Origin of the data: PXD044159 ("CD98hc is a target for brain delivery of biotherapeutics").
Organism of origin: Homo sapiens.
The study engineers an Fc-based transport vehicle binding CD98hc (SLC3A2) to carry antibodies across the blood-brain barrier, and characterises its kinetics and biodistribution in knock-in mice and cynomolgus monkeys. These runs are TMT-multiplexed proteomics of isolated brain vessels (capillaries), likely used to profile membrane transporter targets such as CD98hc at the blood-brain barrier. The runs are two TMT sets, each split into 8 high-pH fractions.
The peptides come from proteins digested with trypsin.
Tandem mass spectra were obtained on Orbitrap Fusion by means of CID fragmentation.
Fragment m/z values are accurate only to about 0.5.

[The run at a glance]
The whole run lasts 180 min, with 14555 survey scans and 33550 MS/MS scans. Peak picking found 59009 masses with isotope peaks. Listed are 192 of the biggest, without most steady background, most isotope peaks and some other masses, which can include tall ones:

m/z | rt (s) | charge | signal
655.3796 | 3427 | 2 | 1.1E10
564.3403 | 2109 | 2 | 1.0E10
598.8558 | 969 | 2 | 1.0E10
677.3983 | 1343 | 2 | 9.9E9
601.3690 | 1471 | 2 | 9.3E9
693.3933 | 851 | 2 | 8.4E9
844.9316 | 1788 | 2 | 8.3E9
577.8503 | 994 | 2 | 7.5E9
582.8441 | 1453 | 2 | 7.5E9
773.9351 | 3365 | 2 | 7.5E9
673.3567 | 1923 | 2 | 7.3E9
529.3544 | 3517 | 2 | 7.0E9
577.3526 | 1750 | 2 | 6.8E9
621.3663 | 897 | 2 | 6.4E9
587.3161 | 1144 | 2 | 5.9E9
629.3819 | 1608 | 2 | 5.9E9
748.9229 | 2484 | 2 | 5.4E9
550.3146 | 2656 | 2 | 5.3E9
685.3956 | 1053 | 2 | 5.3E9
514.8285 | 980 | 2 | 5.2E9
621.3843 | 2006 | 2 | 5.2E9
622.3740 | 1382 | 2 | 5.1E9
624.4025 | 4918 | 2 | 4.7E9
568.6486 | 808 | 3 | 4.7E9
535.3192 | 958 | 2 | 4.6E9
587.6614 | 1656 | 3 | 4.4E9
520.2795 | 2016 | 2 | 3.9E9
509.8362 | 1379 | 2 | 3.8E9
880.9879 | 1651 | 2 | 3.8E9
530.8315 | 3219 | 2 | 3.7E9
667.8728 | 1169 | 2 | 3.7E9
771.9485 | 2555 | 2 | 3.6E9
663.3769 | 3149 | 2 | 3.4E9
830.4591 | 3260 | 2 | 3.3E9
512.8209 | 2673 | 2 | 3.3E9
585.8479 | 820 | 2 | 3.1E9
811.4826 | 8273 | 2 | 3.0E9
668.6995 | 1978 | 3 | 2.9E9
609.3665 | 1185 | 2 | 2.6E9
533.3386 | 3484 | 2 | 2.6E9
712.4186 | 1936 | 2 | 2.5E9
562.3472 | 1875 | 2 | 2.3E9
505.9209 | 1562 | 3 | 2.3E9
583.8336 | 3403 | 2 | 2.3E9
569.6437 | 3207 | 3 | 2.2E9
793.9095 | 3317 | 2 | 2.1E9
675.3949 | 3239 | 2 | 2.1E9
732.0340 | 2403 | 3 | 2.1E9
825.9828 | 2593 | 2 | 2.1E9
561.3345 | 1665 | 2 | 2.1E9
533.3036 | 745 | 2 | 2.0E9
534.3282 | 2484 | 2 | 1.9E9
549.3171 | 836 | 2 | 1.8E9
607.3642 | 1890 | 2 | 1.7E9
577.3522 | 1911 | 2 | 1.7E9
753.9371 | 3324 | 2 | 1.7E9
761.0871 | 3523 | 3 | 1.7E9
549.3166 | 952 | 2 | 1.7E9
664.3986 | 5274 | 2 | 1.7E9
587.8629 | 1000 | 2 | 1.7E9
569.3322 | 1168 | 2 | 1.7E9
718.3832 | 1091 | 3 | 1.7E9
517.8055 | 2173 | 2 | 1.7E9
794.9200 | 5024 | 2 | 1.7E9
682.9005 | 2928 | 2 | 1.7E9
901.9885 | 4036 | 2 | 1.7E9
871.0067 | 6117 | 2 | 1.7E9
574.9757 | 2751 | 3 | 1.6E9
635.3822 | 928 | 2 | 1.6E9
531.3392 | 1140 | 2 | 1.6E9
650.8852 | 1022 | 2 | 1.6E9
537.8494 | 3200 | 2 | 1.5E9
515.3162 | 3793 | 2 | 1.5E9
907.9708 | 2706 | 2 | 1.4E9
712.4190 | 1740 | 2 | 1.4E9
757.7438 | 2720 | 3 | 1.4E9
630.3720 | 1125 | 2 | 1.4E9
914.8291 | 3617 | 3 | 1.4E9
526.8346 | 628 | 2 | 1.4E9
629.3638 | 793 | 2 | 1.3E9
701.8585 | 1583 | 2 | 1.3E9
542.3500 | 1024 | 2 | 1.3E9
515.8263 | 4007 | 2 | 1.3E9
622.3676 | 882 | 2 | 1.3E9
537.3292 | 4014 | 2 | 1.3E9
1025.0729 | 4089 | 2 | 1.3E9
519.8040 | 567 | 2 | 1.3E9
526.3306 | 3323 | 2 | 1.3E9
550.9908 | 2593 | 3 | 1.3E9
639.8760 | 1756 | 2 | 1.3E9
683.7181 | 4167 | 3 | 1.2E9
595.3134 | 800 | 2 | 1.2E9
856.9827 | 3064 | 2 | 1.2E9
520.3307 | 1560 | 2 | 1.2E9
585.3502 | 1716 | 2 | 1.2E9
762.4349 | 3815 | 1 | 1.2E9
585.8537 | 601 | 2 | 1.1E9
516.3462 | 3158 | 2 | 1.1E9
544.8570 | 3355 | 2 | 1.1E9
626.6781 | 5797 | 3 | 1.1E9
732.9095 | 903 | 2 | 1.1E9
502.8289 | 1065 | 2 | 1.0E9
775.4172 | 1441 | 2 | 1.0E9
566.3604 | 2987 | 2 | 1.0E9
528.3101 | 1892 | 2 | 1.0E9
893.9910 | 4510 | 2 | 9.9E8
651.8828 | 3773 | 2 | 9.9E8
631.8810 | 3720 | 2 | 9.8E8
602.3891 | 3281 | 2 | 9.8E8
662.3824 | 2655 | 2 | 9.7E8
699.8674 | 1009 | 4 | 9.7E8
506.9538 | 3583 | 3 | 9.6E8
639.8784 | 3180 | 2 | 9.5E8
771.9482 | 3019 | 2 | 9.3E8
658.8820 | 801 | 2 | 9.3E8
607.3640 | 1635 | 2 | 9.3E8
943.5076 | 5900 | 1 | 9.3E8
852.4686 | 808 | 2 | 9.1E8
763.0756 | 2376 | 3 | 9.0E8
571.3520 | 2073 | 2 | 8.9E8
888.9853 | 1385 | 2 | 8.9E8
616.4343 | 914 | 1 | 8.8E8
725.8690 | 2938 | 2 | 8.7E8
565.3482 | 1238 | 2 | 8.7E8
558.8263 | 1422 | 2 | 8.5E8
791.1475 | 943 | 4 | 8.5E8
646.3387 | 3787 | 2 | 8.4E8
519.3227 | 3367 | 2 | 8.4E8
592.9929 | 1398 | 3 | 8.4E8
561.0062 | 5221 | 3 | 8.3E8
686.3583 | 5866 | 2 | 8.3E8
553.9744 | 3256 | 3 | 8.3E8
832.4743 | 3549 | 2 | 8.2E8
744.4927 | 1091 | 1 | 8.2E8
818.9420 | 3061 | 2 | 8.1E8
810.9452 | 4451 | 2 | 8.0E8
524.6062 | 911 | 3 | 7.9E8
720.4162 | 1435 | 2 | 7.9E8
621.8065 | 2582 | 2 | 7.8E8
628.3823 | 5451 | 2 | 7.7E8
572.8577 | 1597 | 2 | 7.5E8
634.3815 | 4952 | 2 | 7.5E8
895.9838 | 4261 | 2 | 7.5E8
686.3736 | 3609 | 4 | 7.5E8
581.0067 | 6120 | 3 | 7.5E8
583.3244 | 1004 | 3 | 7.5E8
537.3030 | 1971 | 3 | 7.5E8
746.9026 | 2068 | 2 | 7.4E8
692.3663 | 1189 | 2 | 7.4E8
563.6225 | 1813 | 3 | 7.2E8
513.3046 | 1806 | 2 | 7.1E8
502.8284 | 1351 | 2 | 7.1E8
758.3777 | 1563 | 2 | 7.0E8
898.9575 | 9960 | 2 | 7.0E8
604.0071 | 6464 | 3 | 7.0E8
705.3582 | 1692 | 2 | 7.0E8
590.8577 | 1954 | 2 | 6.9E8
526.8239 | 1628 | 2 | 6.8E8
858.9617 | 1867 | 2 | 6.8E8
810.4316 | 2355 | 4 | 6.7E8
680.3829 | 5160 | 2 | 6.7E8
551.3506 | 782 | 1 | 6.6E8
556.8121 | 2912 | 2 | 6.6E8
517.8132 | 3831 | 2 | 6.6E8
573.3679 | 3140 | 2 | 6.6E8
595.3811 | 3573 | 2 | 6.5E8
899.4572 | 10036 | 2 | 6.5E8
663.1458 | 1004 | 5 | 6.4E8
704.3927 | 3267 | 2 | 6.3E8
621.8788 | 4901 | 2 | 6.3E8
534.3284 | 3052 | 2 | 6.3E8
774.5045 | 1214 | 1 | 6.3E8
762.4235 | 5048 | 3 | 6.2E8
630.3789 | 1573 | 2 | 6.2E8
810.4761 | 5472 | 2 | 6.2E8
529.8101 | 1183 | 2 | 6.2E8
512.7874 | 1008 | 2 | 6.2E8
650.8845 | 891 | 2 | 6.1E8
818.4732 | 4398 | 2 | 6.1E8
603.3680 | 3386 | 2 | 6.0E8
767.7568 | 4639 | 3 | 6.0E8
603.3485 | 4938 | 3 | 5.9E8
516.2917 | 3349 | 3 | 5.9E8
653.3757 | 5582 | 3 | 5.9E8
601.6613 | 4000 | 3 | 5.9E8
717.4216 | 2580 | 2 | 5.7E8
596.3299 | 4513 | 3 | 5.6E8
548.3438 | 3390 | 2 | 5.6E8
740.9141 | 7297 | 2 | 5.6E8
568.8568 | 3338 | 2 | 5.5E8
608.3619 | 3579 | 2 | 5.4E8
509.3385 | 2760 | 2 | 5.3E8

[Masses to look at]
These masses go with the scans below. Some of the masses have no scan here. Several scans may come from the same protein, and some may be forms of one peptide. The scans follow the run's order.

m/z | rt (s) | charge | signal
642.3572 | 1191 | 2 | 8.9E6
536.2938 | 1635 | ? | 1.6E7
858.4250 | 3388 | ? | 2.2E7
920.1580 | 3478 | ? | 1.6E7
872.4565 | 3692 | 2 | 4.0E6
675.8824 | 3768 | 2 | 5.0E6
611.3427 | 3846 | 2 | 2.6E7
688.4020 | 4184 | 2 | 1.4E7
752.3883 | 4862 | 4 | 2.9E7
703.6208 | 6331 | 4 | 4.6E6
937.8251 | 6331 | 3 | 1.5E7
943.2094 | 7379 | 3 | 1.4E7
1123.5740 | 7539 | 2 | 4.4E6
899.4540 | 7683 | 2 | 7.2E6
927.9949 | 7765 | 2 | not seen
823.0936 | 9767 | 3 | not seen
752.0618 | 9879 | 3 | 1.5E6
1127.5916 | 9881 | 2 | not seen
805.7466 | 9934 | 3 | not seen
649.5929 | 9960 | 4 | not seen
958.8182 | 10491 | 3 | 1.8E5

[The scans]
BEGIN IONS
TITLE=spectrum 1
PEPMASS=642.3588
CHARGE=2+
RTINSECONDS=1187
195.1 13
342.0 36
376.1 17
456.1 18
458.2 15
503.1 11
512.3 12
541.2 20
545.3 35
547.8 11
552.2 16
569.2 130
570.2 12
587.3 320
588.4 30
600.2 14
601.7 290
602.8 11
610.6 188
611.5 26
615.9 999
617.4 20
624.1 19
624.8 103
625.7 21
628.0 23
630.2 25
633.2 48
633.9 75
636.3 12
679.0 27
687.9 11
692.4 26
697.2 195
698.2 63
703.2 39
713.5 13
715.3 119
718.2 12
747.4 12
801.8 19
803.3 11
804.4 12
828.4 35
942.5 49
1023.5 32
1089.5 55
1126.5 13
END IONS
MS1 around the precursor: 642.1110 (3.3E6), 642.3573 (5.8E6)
Matches:
1) GHFNIQPNK[TMT6plex], 0.99
Labelled peaks: 342.0: b3, 456.1: b4, 541.2: a5, 545.3: y7^2, 569.2: b5, 587.3: y3, 588.4: y3 13C, 633.2: prec-18^2, 697.2: b6, 715.3: y4, 828.4: y5, 942.5: y6, 1089.5: y7

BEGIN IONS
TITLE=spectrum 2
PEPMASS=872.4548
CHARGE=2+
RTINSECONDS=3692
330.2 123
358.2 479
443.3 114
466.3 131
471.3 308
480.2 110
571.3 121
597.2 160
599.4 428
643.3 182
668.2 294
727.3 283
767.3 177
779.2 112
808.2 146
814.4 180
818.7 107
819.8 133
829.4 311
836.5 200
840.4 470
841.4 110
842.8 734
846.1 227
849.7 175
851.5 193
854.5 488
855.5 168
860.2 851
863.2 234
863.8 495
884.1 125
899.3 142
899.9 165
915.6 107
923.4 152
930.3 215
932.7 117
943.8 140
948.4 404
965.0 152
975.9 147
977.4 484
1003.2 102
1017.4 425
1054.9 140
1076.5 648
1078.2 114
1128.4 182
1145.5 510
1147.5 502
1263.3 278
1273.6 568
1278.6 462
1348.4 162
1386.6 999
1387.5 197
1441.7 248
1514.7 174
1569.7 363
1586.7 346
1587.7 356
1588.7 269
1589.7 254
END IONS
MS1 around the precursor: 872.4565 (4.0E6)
Matches:
1) [TMT6plex]-QLQQSYVAMYQR, 0.99
Labelled peaks: 330.2: a1, 358.2: b1, 443.3: a2, 466.3: y3, 471.3: b2, 571.3: a3, 597.2: y4, 599.4: b3, 668.2: y5, 727.3: b4, 767.3: y6, 814.4: b5, 863.8: prec-18^2, 930.3: y7, 977.4: b6, 1017.4: y8, 1076.5: b7, 1128.4: y9-17, 1145.5: y9, 1147.5: b8, 1273.6: y10, 1278.6: b9, 1386.6: y11, 1387.5: y11 13C, 1441.7: b10, 1569.7: b11

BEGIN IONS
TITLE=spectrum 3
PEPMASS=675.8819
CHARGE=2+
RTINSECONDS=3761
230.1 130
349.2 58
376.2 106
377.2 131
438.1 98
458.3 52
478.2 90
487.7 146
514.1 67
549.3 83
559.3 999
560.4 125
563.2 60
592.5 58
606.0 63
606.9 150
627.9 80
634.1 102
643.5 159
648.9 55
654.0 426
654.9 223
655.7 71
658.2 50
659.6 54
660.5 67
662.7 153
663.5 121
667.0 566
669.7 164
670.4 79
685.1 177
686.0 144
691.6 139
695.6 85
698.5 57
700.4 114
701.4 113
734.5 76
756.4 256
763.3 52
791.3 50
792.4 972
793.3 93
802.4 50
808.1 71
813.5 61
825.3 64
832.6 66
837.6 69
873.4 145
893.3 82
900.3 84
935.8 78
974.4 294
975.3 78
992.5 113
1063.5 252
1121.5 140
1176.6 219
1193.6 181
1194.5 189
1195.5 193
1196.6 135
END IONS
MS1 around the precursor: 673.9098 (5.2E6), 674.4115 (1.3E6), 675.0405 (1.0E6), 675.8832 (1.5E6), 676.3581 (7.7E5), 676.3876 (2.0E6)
Matches:
1) [TMT6plex]-FTAQDTVAIR, 0.99
Labelled peaks: 349.2: a1, 377.2: b1, 458.3: y4, 478.2: b2, 487.7: y9^2, 549.3: b3, 559.3: y5, 560.4: y5 13C, 667.0: prec-18^2, 792.4: b5, 793.3: b5 13C, 802.4: y7, 873.4: y8, 893.3: b6, 974.4: y9, 975.3: y9 13C, 992.5: b7, 1063.5: b8, 1176.6: b9

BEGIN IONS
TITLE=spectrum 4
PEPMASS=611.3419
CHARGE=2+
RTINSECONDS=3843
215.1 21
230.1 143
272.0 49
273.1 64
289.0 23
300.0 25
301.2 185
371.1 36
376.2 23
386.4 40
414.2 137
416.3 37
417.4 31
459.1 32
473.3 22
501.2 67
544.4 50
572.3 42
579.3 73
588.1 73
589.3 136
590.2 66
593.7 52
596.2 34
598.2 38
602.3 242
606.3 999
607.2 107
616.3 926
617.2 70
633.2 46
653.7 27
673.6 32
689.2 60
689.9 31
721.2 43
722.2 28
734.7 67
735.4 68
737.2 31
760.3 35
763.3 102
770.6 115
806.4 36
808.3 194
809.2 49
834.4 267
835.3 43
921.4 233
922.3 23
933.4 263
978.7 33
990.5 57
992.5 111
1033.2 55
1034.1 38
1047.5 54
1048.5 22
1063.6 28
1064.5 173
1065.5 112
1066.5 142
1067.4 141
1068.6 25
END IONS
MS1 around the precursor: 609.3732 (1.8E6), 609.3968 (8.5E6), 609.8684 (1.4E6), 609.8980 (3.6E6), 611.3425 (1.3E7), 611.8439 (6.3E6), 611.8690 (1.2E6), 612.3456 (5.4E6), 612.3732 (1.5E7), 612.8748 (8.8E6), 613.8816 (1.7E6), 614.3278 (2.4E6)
Matches:
1) [TMT6plex]-AISDFAVGGR, 0.99
Labelled peaks: 215.1: y2-17, 230.1: y5^2, 272.0: y3-17, 273.1: a1, 289.0: y3, 301.2: b1, 371.1: y4-17, 414.2: b2, 473.3: a3, 501.2: b3, 589.3: y6-17, 590.2: y6-17 13C, 598.2: b4-18, 602.3: prec-18^2, 606.3: y6, 607.2: y6 13C, 616.3: b4, 617.2: b4 13C, 763.3: b5, 806.4: a6, 808.3: y8, 809.2: y8 13C, 834.4: b6, 835.3: b6 13C, 921.4: y9, 922.3: y9 13C, 933.4: b7, 990.5: b8, 1047.5: b9, 1048.5: b9 13C

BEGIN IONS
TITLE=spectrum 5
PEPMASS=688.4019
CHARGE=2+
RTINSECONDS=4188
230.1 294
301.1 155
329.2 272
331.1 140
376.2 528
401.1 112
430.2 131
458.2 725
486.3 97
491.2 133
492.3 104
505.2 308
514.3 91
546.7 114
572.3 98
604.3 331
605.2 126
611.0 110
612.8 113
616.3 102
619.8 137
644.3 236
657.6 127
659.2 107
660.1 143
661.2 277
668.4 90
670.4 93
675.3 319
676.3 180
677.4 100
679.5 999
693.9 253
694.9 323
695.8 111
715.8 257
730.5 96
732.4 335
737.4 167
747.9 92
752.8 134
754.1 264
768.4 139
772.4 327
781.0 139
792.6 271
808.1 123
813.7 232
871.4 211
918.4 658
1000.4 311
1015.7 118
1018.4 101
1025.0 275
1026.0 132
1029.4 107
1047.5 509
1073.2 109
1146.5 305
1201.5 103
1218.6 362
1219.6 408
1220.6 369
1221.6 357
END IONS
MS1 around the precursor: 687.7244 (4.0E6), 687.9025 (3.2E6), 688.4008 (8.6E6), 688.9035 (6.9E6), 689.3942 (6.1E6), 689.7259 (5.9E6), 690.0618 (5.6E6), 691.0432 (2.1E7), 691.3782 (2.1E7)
Matches:
1) [TMT6plex]-VEWQVEK[TMT6plex], 0.99
Labelled peaks: 301.1: a1, 329.2: b1, 376.2: y1, 430.2: a2, 458.2: b2, 505.2: y2, 604.3: y3, 605.2: y3 13C, 616.3: a3, 644.3: b3, 679.5: prec-18^2, 732.4: y4, 772.4: b4, 871.4: b5, 918.4: y5, 1000.4: b6, 1047.5: y6

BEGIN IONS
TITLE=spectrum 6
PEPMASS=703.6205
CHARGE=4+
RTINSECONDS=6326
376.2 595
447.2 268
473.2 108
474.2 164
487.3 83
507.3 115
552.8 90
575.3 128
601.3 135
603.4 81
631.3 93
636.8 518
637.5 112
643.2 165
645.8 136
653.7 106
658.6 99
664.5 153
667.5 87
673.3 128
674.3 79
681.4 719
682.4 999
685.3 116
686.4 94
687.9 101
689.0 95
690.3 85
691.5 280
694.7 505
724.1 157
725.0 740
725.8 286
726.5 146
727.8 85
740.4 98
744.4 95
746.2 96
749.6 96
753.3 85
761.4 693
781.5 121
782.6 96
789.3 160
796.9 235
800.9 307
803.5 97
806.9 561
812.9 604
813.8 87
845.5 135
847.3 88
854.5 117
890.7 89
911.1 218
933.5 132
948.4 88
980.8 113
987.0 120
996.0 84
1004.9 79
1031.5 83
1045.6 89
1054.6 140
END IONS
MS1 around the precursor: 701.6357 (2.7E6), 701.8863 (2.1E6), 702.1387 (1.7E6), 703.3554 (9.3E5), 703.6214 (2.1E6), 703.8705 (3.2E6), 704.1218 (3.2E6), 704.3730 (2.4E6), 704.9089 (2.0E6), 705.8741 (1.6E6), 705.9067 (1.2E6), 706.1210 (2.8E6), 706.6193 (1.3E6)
Matches:
1) [TMT6plex]-QTTAPATMSTAASGTTMGLVEQAK[TMT6plex], 0.99
Labelled peaks: 376.2: y1, 447.2: y2, 575.3: y3, 603.4: y9^2 or a4, 631.3: b4, 681.4: b12^2, 682.4: y11^2, 725.0: b13^2, 761.4: y13^2, 781.5: b6-18, 796.9: y14^2, 803.5: y5, 854.5: b16^2, 948.4: b18^2, 1004.9: b19^2, 1031.5: b8, 1054.6: b20^2

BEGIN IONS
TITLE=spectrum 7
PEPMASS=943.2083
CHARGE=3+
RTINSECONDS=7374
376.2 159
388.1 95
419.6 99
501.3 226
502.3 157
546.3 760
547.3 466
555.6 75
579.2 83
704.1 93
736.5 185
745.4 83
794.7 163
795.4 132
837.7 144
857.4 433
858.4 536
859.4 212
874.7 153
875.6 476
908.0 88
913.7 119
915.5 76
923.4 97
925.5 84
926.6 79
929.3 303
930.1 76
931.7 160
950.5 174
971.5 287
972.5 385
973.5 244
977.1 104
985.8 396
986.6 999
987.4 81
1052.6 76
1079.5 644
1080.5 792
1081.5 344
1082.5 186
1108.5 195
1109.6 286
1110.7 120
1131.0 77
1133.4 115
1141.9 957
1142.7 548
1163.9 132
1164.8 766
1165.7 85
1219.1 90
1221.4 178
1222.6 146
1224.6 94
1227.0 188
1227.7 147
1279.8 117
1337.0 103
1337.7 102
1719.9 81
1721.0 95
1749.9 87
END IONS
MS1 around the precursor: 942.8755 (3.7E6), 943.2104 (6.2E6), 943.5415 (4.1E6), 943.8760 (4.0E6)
Matches:
1) [TMT6plex]-GTLPPAALEPQTTVIHN[Deamidated]PVDGIK[TMT6plex], 0.50
2) [TMT6plex]-GTLPPAALEPQ[Deamidated]TTVIHNPVDGIK[TMT6plex], 0.20
3) [TMT6plex]-GTLPPAALEPQTTVIHNPVDGIK[TMT6plex] at M+1, 0.20
Labelled peaks (first sequence): 376.2: y1, 388.1: b2, 501.3: b3, 546.3: y3, 555.6: y8^2, 794.7: b14-18^2, 857.4: y6, 950.5: b8, 972.5: y7, 973.5: y7 13C, 977.1: b17-18^2, 985.8: b17^2, 1079.5: b9, 1109.6: y8, 1110.7: y8 13C, 1141.9: b20^2, 1222.6: y9, 1227.0: b22^2

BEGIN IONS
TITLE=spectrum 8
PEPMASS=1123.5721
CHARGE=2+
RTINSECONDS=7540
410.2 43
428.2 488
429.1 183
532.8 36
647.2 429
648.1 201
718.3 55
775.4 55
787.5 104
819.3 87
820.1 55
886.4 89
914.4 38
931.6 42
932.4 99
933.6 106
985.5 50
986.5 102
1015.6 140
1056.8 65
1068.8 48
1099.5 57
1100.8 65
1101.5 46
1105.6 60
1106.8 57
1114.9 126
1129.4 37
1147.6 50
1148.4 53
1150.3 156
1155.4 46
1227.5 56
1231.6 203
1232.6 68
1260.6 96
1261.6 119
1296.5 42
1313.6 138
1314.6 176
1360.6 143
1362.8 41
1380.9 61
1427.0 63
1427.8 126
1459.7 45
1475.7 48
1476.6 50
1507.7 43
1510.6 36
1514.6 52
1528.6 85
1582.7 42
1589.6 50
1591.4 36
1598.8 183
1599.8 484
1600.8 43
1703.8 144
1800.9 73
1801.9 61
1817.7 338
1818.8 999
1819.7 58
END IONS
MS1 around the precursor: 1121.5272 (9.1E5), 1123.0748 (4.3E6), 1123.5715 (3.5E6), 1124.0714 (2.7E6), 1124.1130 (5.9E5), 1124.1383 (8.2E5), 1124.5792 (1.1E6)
Matches:
1) [TMT6plex]-AC[Carbamidomethyl]ADATLSQITN[Deamidated]NIDPVGR, 0.55
2) [TMT6plex]-AC[Carbamidomethyl]ADATLSQITNN[Deamidated]IDPVGR, 0.15
Labelled peaks (first sequence): 410.2: y4-18, 428.2: y4, 429.1: y4 13C, 647.2: b4, 648.1: b4 13C, 718.3: b5, 819.3: b6, 914.4: b7-18, 932.4: b7, 986.5: y9, 1099.5: y10, 1129.4: b9-18, 1147.6: b9, 1227.5: y11, 1260.6: b10, 1296.5: y12-18, 1314.6: y12, 1427.8: y13, 1459.7: b12-17, 1476.6: b12, 1528.6: y14, 1582.7: y15-17, 1599.8: y15, 1600.8: y15 13C, 1703.8: b14, 1800.9: b15-18, 1818.8: b15, 1819.7: b15 13C

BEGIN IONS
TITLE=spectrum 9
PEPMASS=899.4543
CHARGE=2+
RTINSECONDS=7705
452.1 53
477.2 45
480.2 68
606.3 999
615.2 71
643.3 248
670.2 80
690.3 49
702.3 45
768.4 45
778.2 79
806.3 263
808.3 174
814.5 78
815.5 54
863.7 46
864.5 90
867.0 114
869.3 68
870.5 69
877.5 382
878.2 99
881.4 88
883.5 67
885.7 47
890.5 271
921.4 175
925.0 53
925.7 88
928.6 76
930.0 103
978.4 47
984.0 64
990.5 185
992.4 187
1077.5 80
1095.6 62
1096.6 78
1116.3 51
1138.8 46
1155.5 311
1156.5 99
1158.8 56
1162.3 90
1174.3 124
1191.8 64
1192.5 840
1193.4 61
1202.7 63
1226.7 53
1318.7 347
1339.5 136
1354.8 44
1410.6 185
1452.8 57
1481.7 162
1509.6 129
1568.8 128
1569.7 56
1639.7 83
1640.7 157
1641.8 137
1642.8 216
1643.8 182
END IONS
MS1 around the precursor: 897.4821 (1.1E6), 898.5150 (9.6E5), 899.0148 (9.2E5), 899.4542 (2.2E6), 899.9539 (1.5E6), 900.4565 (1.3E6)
Against scan 4, this peptide measures about 576.22 Da heavier. Recurring here: that scan's y6, y8 and y9. Moved by the same mass: scan 4's b1 to 877.5 (b5 here), b2 to 990.5 (b6 here), b3 to 1077.5 (b7 here), b4 to 1192.5 (b8 here), b5 to 1339.5 (b9 here).
Matches:
1) [TMT6plex]-SYYYAISDFAVGGR, 0.99
Labelled peaks: 480.2: b2, 606.3: y6, 615.2: a3, 643.3: b3, 806.3: b4, 808.3: y8, 877.5: b5, 890.5: prec-18^2, 921.4: y9, 990.5: b6, 992.4: y10, 1077.5: b7, 1155.5: y11, 1156.5: y11 13C, 1192.5: b8, 1193.4: b8 13C, 1318.7: y12, 1339.5: b9, 1410.6: b10, 1481.7: y13, 1509.6: b11

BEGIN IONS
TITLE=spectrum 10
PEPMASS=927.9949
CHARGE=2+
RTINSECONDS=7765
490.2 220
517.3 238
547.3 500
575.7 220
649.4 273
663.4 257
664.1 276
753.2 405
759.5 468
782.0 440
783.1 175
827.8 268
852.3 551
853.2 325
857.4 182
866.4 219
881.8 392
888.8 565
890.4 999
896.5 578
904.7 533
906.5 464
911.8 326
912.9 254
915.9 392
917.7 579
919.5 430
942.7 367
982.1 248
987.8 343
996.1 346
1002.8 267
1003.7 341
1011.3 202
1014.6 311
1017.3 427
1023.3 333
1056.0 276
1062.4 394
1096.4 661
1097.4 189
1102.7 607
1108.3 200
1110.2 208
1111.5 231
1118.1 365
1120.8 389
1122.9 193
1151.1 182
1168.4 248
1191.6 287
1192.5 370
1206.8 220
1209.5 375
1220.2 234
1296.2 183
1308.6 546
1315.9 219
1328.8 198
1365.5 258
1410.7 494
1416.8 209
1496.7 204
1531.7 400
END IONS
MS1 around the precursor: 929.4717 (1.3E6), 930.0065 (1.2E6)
Matches:
1) DHADSNIVIMLVGNK[TMT6plex], 0.90
Labelled peaks: 490.2: y2, 547.3: y3, 753.2: b7, 759.5: y5, 852.3: b8, 853.2: b8 13C, 890.4: y6, 1096.4: b10, 1097.4: b10 13C, 1102.7: y8, 1191.6: b11-18, 1209.5: b11, 1308.6: b12, 1365.5: b13, 1416.8: y11, 1531.7: y12

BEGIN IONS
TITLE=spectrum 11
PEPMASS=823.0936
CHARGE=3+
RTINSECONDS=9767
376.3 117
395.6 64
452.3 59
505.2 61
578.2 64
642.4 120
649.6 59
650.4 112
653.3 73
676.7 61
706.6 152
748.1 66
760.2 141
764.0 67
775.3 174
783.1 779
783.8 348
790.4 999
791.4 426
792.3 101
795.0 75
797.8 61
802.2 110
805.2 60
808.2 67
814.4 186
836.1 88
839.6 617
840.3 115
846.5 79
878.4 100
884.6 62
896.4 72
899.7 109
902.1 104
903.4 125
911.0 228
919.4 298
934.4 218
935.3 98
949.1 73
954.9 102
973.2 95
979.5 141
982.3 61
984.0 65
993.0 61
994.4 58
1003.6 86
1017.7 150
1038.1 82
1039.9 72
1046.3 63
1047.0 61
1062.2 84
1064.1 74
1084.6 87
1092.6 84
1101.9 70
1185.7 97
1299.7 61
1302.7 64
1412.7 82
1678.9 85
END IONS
Matches:
1) [TMT6plex]-TDC[Carbamidomethyl]LSLPSFENAIPMGEK[TMT6plex], 0.75
2) [TMT6plex]-HYTTGLTLMDILDTDGDK[TMT6plex], 0.15
Labelled peaks (first sequence): 376.3: y1, 395.6: y5^2, 452.3: y6^2, 505.2: y2, 578.2: a3, 775.3: y12^2, 783.1: b12^2, 790.4: y5, 791.4: y5 13C, 839.6: b13^2, 903.4: y6, 919.4: b6, 973.2: b16-18^2

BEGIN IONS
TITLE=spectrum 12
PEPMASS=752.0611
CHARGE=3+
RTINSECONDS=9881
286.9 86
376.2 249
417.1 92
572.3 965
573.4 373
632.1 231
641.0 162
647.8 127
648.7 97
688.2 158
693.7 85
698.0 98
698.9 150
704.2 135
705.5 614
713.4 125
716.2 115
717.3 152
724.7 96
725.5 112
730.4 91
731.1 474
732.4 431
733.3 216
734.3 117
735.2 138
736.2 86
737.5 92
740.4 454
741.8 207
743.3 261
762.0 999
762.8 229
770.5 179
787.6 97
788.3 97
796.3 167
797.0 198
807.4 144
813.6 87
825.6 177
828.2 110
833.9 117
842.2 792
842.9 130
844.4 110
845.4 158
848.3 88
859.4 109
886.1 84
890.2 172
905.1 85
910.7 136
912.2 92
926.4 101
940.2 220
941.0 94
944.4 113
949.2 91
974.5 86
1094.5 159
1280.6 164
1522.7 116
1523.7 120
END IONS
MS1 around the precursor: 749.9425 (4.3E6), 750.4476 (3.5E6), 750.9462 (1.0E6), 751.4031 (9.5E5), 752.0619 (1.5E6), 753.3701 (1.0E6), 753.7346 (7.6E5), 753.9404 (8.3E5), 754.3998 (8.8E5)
Matches:
1) [TMT6plex]-MFLENETWELC[Carbamidomethyl]PVK[TMT6plex], 0.90
Labelled peaks: 286.9: y3^2, 376.2: y1, 572.3: y3, 573.4: y3 13C, 641.0: b8^2, 705.5: b9^2, 732.4: y4, 733.3: y4 13C, 762.0: b10^2, 842.2: b11^2, 845.4: y5, 940.2: b13^2, 974.5: y6, 1094.5: b7, 1280.6: b8, 1522.7: b10, 1523.7: b10 13C

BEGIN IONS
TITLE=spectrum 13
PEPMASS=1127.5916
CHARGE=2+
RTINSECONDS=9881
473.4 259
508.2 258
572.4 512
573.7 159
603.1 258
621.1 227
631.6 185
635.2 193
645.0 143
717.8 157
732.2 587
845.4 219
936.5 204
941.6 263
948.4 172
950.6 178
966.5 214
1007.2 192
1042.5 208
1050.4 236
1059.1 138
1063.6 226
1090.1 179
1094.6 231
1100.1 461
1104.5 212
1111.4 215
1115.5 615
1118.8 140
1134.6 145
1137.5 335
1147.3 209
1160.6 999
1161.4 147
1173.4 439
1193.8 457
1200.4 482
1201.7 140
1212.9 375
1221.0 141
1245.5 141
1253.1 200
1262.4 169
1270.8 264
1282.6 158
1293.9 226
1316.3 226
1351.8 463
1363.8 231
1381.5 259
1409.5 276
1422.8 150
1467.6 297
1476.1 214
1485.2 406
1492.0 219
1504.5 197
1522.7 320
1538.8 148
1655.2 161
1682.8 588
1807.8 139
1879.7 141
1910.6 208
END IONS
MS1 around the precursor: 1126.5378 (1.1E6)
The same neutral mass as scan 12, in a different charge state and at about the same time. Recurring here: that scan's b7, b10, y3, y4 and y5.
Matches:
1) [TMT6plex]-MFLENETWELC[Carbamidomethyl]PVK[TMT6plex], 0.98
Labelled peaks: 508.2: b2, 572.4: y3, 631.6: y8^2, 732.2: y4, 845.4: y5, 1094.6: b7, 1118.8: prec-18^2, 1160.6: y7, 1409.5: b9, 1522.7: b10, 1682.8: b11

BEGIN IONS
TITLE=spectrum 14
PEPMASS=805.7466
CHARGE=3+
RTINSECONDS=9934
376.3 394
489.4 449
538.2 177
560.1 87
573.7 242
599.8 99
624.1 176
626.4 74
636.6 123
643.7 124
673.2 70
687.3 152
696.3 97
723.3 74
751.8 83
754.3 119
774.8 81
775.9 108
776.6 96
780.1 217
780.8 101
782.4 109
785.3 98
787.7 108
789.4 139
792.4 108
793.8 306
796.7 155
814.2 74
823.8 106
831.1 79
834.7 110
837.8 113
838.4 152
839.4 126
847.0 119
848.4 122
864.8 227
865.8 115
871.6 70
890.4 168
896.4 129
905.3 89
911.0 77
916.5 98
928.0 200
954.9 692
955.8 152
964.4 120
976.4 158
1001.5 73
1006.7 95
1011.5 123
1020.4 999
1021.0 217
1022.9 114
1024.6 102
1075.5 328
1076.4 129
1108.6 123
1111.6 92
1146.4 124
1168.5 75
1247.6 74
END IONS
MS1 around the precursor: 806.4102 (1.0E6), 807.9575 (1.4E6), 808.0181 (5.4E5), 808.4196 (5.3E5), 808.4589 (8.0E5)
Matches:
1) [TMT6plex]-GVTDDGMAVATGSWDSFLK[TMT6plex], 0.99
Labelled peaks: 376.3: y1, 489.4: y2, 538.2: b9^2, 573.7: b10^2, 626.4: y9-18^2, 687.3: b13-18^2, 696.3: b13^2, 723.3: y4, 789.4: b14^2, 837.8: b15-18^2, 838.4: y5, 847.0: b15^2, 890.4: b16^2, 905.3: b7, 954.9: b17-18^2, 976.4: b8, 1011.5: b18-18^2, 1020.4: b18^2, 1024.6: y6, 1075.5: b9, 1076.4: b9 13C, 1111.6: y7, 1168.5: y8, 1247.6: b11

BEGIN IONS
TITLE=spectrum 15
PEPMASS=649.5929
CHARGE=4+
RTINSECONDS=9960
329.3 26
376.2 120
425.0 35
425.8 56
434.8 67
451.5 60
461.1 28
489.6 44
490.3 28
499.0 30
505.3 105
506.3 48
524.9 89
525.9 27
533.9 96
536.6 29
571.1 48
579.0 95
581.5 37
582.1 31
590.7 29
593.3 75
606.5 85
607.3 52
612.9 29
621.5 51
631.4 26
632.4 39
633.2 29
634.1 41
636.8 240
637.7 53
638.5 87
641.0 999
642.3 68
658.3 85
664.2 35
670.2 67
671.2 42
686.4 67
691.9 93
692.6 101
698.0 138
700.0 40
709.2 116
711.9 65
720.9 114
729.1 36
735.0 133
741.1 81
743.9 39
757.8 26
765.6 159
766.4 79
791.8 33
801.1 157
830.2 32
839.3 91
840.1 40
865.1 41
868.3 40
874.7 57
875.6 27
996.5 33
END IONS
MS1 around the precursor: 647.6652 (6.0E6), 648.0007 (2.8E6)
Matches:
1) [TMT6plex]-VPEDPTQC[Carbamidomethyl]FLLFANQTEK[TMT6plex], 0.99
Labelled peaks: 329.3: b1, 376.2: y1, 505.3: y2, 506.3: y2 13C, 533.9: y7^2, 579.0: b8^2, 606.5: y3, 670.2: b4, 709.2: b10^2, 720.9: y10^2, 765.6: b11^2, 839.3: b12^2, 868.3: b6, 996.5: b7

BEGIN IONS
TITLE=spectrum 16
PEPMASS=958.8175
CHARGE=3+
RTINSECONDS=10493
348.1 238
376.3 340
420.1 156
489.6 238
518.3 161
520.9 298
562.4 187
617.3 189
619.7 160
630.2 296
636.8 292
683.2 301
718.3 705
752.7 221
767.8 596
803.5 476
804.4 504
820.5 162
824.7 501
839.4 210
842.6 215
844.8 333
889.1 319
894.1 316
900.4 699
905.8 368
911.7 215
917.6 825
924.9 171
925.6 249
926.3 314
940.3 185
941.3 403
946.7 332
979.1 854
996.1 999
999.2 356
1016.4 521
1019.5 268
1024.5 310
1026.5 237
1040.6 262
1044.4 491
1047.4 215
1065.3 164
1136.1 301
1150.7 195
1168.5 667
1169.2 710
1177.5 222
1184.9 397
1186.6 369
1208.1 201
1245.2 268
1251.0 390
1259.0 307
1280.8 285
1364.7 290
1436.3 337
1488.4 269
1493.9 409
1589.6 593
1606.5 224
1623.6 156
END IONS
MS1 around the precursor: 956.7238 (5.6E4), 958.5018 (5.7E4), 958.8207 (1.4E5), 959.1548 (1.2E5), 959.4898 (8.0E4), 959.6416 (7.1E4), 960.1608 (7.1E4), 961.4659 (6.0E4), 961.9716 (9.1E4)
Relative to scan 14, this peptide measures about 459.21 Da heavier. Shared peaks include scan 14's y1, y6 and y8. Shifted by that mass, divided by the ion's charge: that scan's b7 to 1364.7 (b11 here), b9^2 to 767.8 (b13^2 here), b10^2 to 803.5 (b14^2 here), b13^2 to 926.3 (b17^2 here), b14^2 to 1019.5 (b18^2 here).
Matches:
1) [TMT6plex]-VSC[Carbamidomethyl]LGVTDDGMAVATGSWDSFLK[TMT6plex], 0.90
Labelled peaks: 376.3: y1, 420.1: y5^2, 617.3: b10^2, 683.2: b11^2, 718.3: b12^2, 767.8: b13^2, 803.5: b14^2, 820.5: y5-18, 926.3: b17^2, 946.7: b7, 1019.5: b18^2, 1024.5: y6, 1065.3: y18^2, 1168.5: y8, 1364.7: b11

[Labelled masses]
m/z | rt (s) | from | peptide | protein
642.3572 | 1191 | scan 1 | GHFNIQPNK[TMT6plex] | CYB5R1
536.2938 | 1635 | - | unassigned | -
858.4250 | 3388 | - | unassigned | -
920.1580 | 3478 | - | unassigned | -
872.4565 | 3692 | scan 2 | [TMT6plex]-QLQQSYVAMYQR | LZTS1
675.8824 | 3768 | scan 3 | [TMT6plex]-FTAQDTVAIR | GIMAP5
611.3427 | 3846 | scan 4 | [TMT6plex]-AISDFAVGGR | LAMC1
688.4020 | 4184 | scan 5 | [TMT6plex]-VEWQVEK[TMT6plex] | GIMAP5
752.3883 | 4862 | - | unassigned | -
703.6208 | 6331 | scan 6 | [TMT6plex]-QTTAPATMSTAASGTTMGLVEQAK[TMT6plex] | CAMK2B
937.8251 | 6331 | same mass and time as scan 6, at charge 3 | [TMT6plex]-QTTAPATMSTAASGTTMGLVEQAK[TMT6plex] | CAMK2B
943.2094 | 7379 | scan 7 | [TMT6plex]-GTLPPAALEPQTTVIHN[Deamidated]PVDGIK[TMT6plex] (modification uncertain) | CAMK2B
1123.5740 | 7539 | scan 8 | [TMT6plex]-AC[Carbamidomethyl]ADATLSQITN[Deamidated]NIDPVGR (uncertain) | GNB1, if the peptide is right
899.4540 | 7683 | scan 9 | [TMT6plex]-SYYYAISDFAVGGR | LAMC1
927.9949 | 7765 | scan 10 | DHADSNIVIMLVGNK[TMT6plex] | RAB11B (or a close relative)
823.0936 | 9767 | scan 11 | [TMT6plex]-TDC[Carbamidomethyl]LSLPSFENAIPMGEK[TMT6plex] (uncertain) | -
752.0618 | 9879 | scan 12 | [TMT6plex]-MFLENETWELC[Carbamidomethyl]PVK[TMT6plex] | VPS50
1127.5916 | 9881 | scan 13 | [TMT6plex]-MFLENETWELC[Carbamidomethyl]PVK[TMT6plex] | VPS50
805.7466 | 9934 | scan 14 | [TMT6plex]-GVTDDGMAVATGSWDSFLK[TMT6plex] | GNB1 (or a close relative)
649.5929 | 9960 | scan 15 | [TMT6plex]-VPEDPTQC[Carbamidomethyl]FLLFANQTEK[TMT6plex] | CYB5R1
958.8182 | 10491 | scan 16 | [TMT6plex]-VSC[Carbamidomethyl]LGVTDDGMAVATGSWDSFLK[TMT6plex] | GNB1 (or a close relative)

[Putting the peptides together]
- Scans 1 and 15: 2 peptides of NADH-cytochrome b5 reductase 1 (CYB5R1, Q9UHQ9). These scans cover residues 159-167 and 201-218 of its 305 residues.
- Scans 3 and 5: 2 peptides of GTPase IMAP family member 5 (GIMAP5, Q96F15). These scans cover residues 123-132 and 249-255 of its 307 residues.
- Scans 4 and 9: 2 peptides of Laminin subunit gamma-1 (LAMC1, P11047). These scans cover residues 272-285 of its 1609 residues.
- Scans 6 and 7: 2 peptides of Calcium/calmodulin-dependent protein kinase type II subunit beta (CAMK2B, Q13554). These scans cover residues 319-342 and 370-392 of its 666 residues.
- Scans 14 and 16: 2 peptides of Guanine nucleotide-binding protein G(I)/G(S)/G(T) subunit beta-1 (GNB1, P62873). These scans cover residues 315-337 of its 340 residues. Each could also come from a close relative. Scan 8 may belong here too.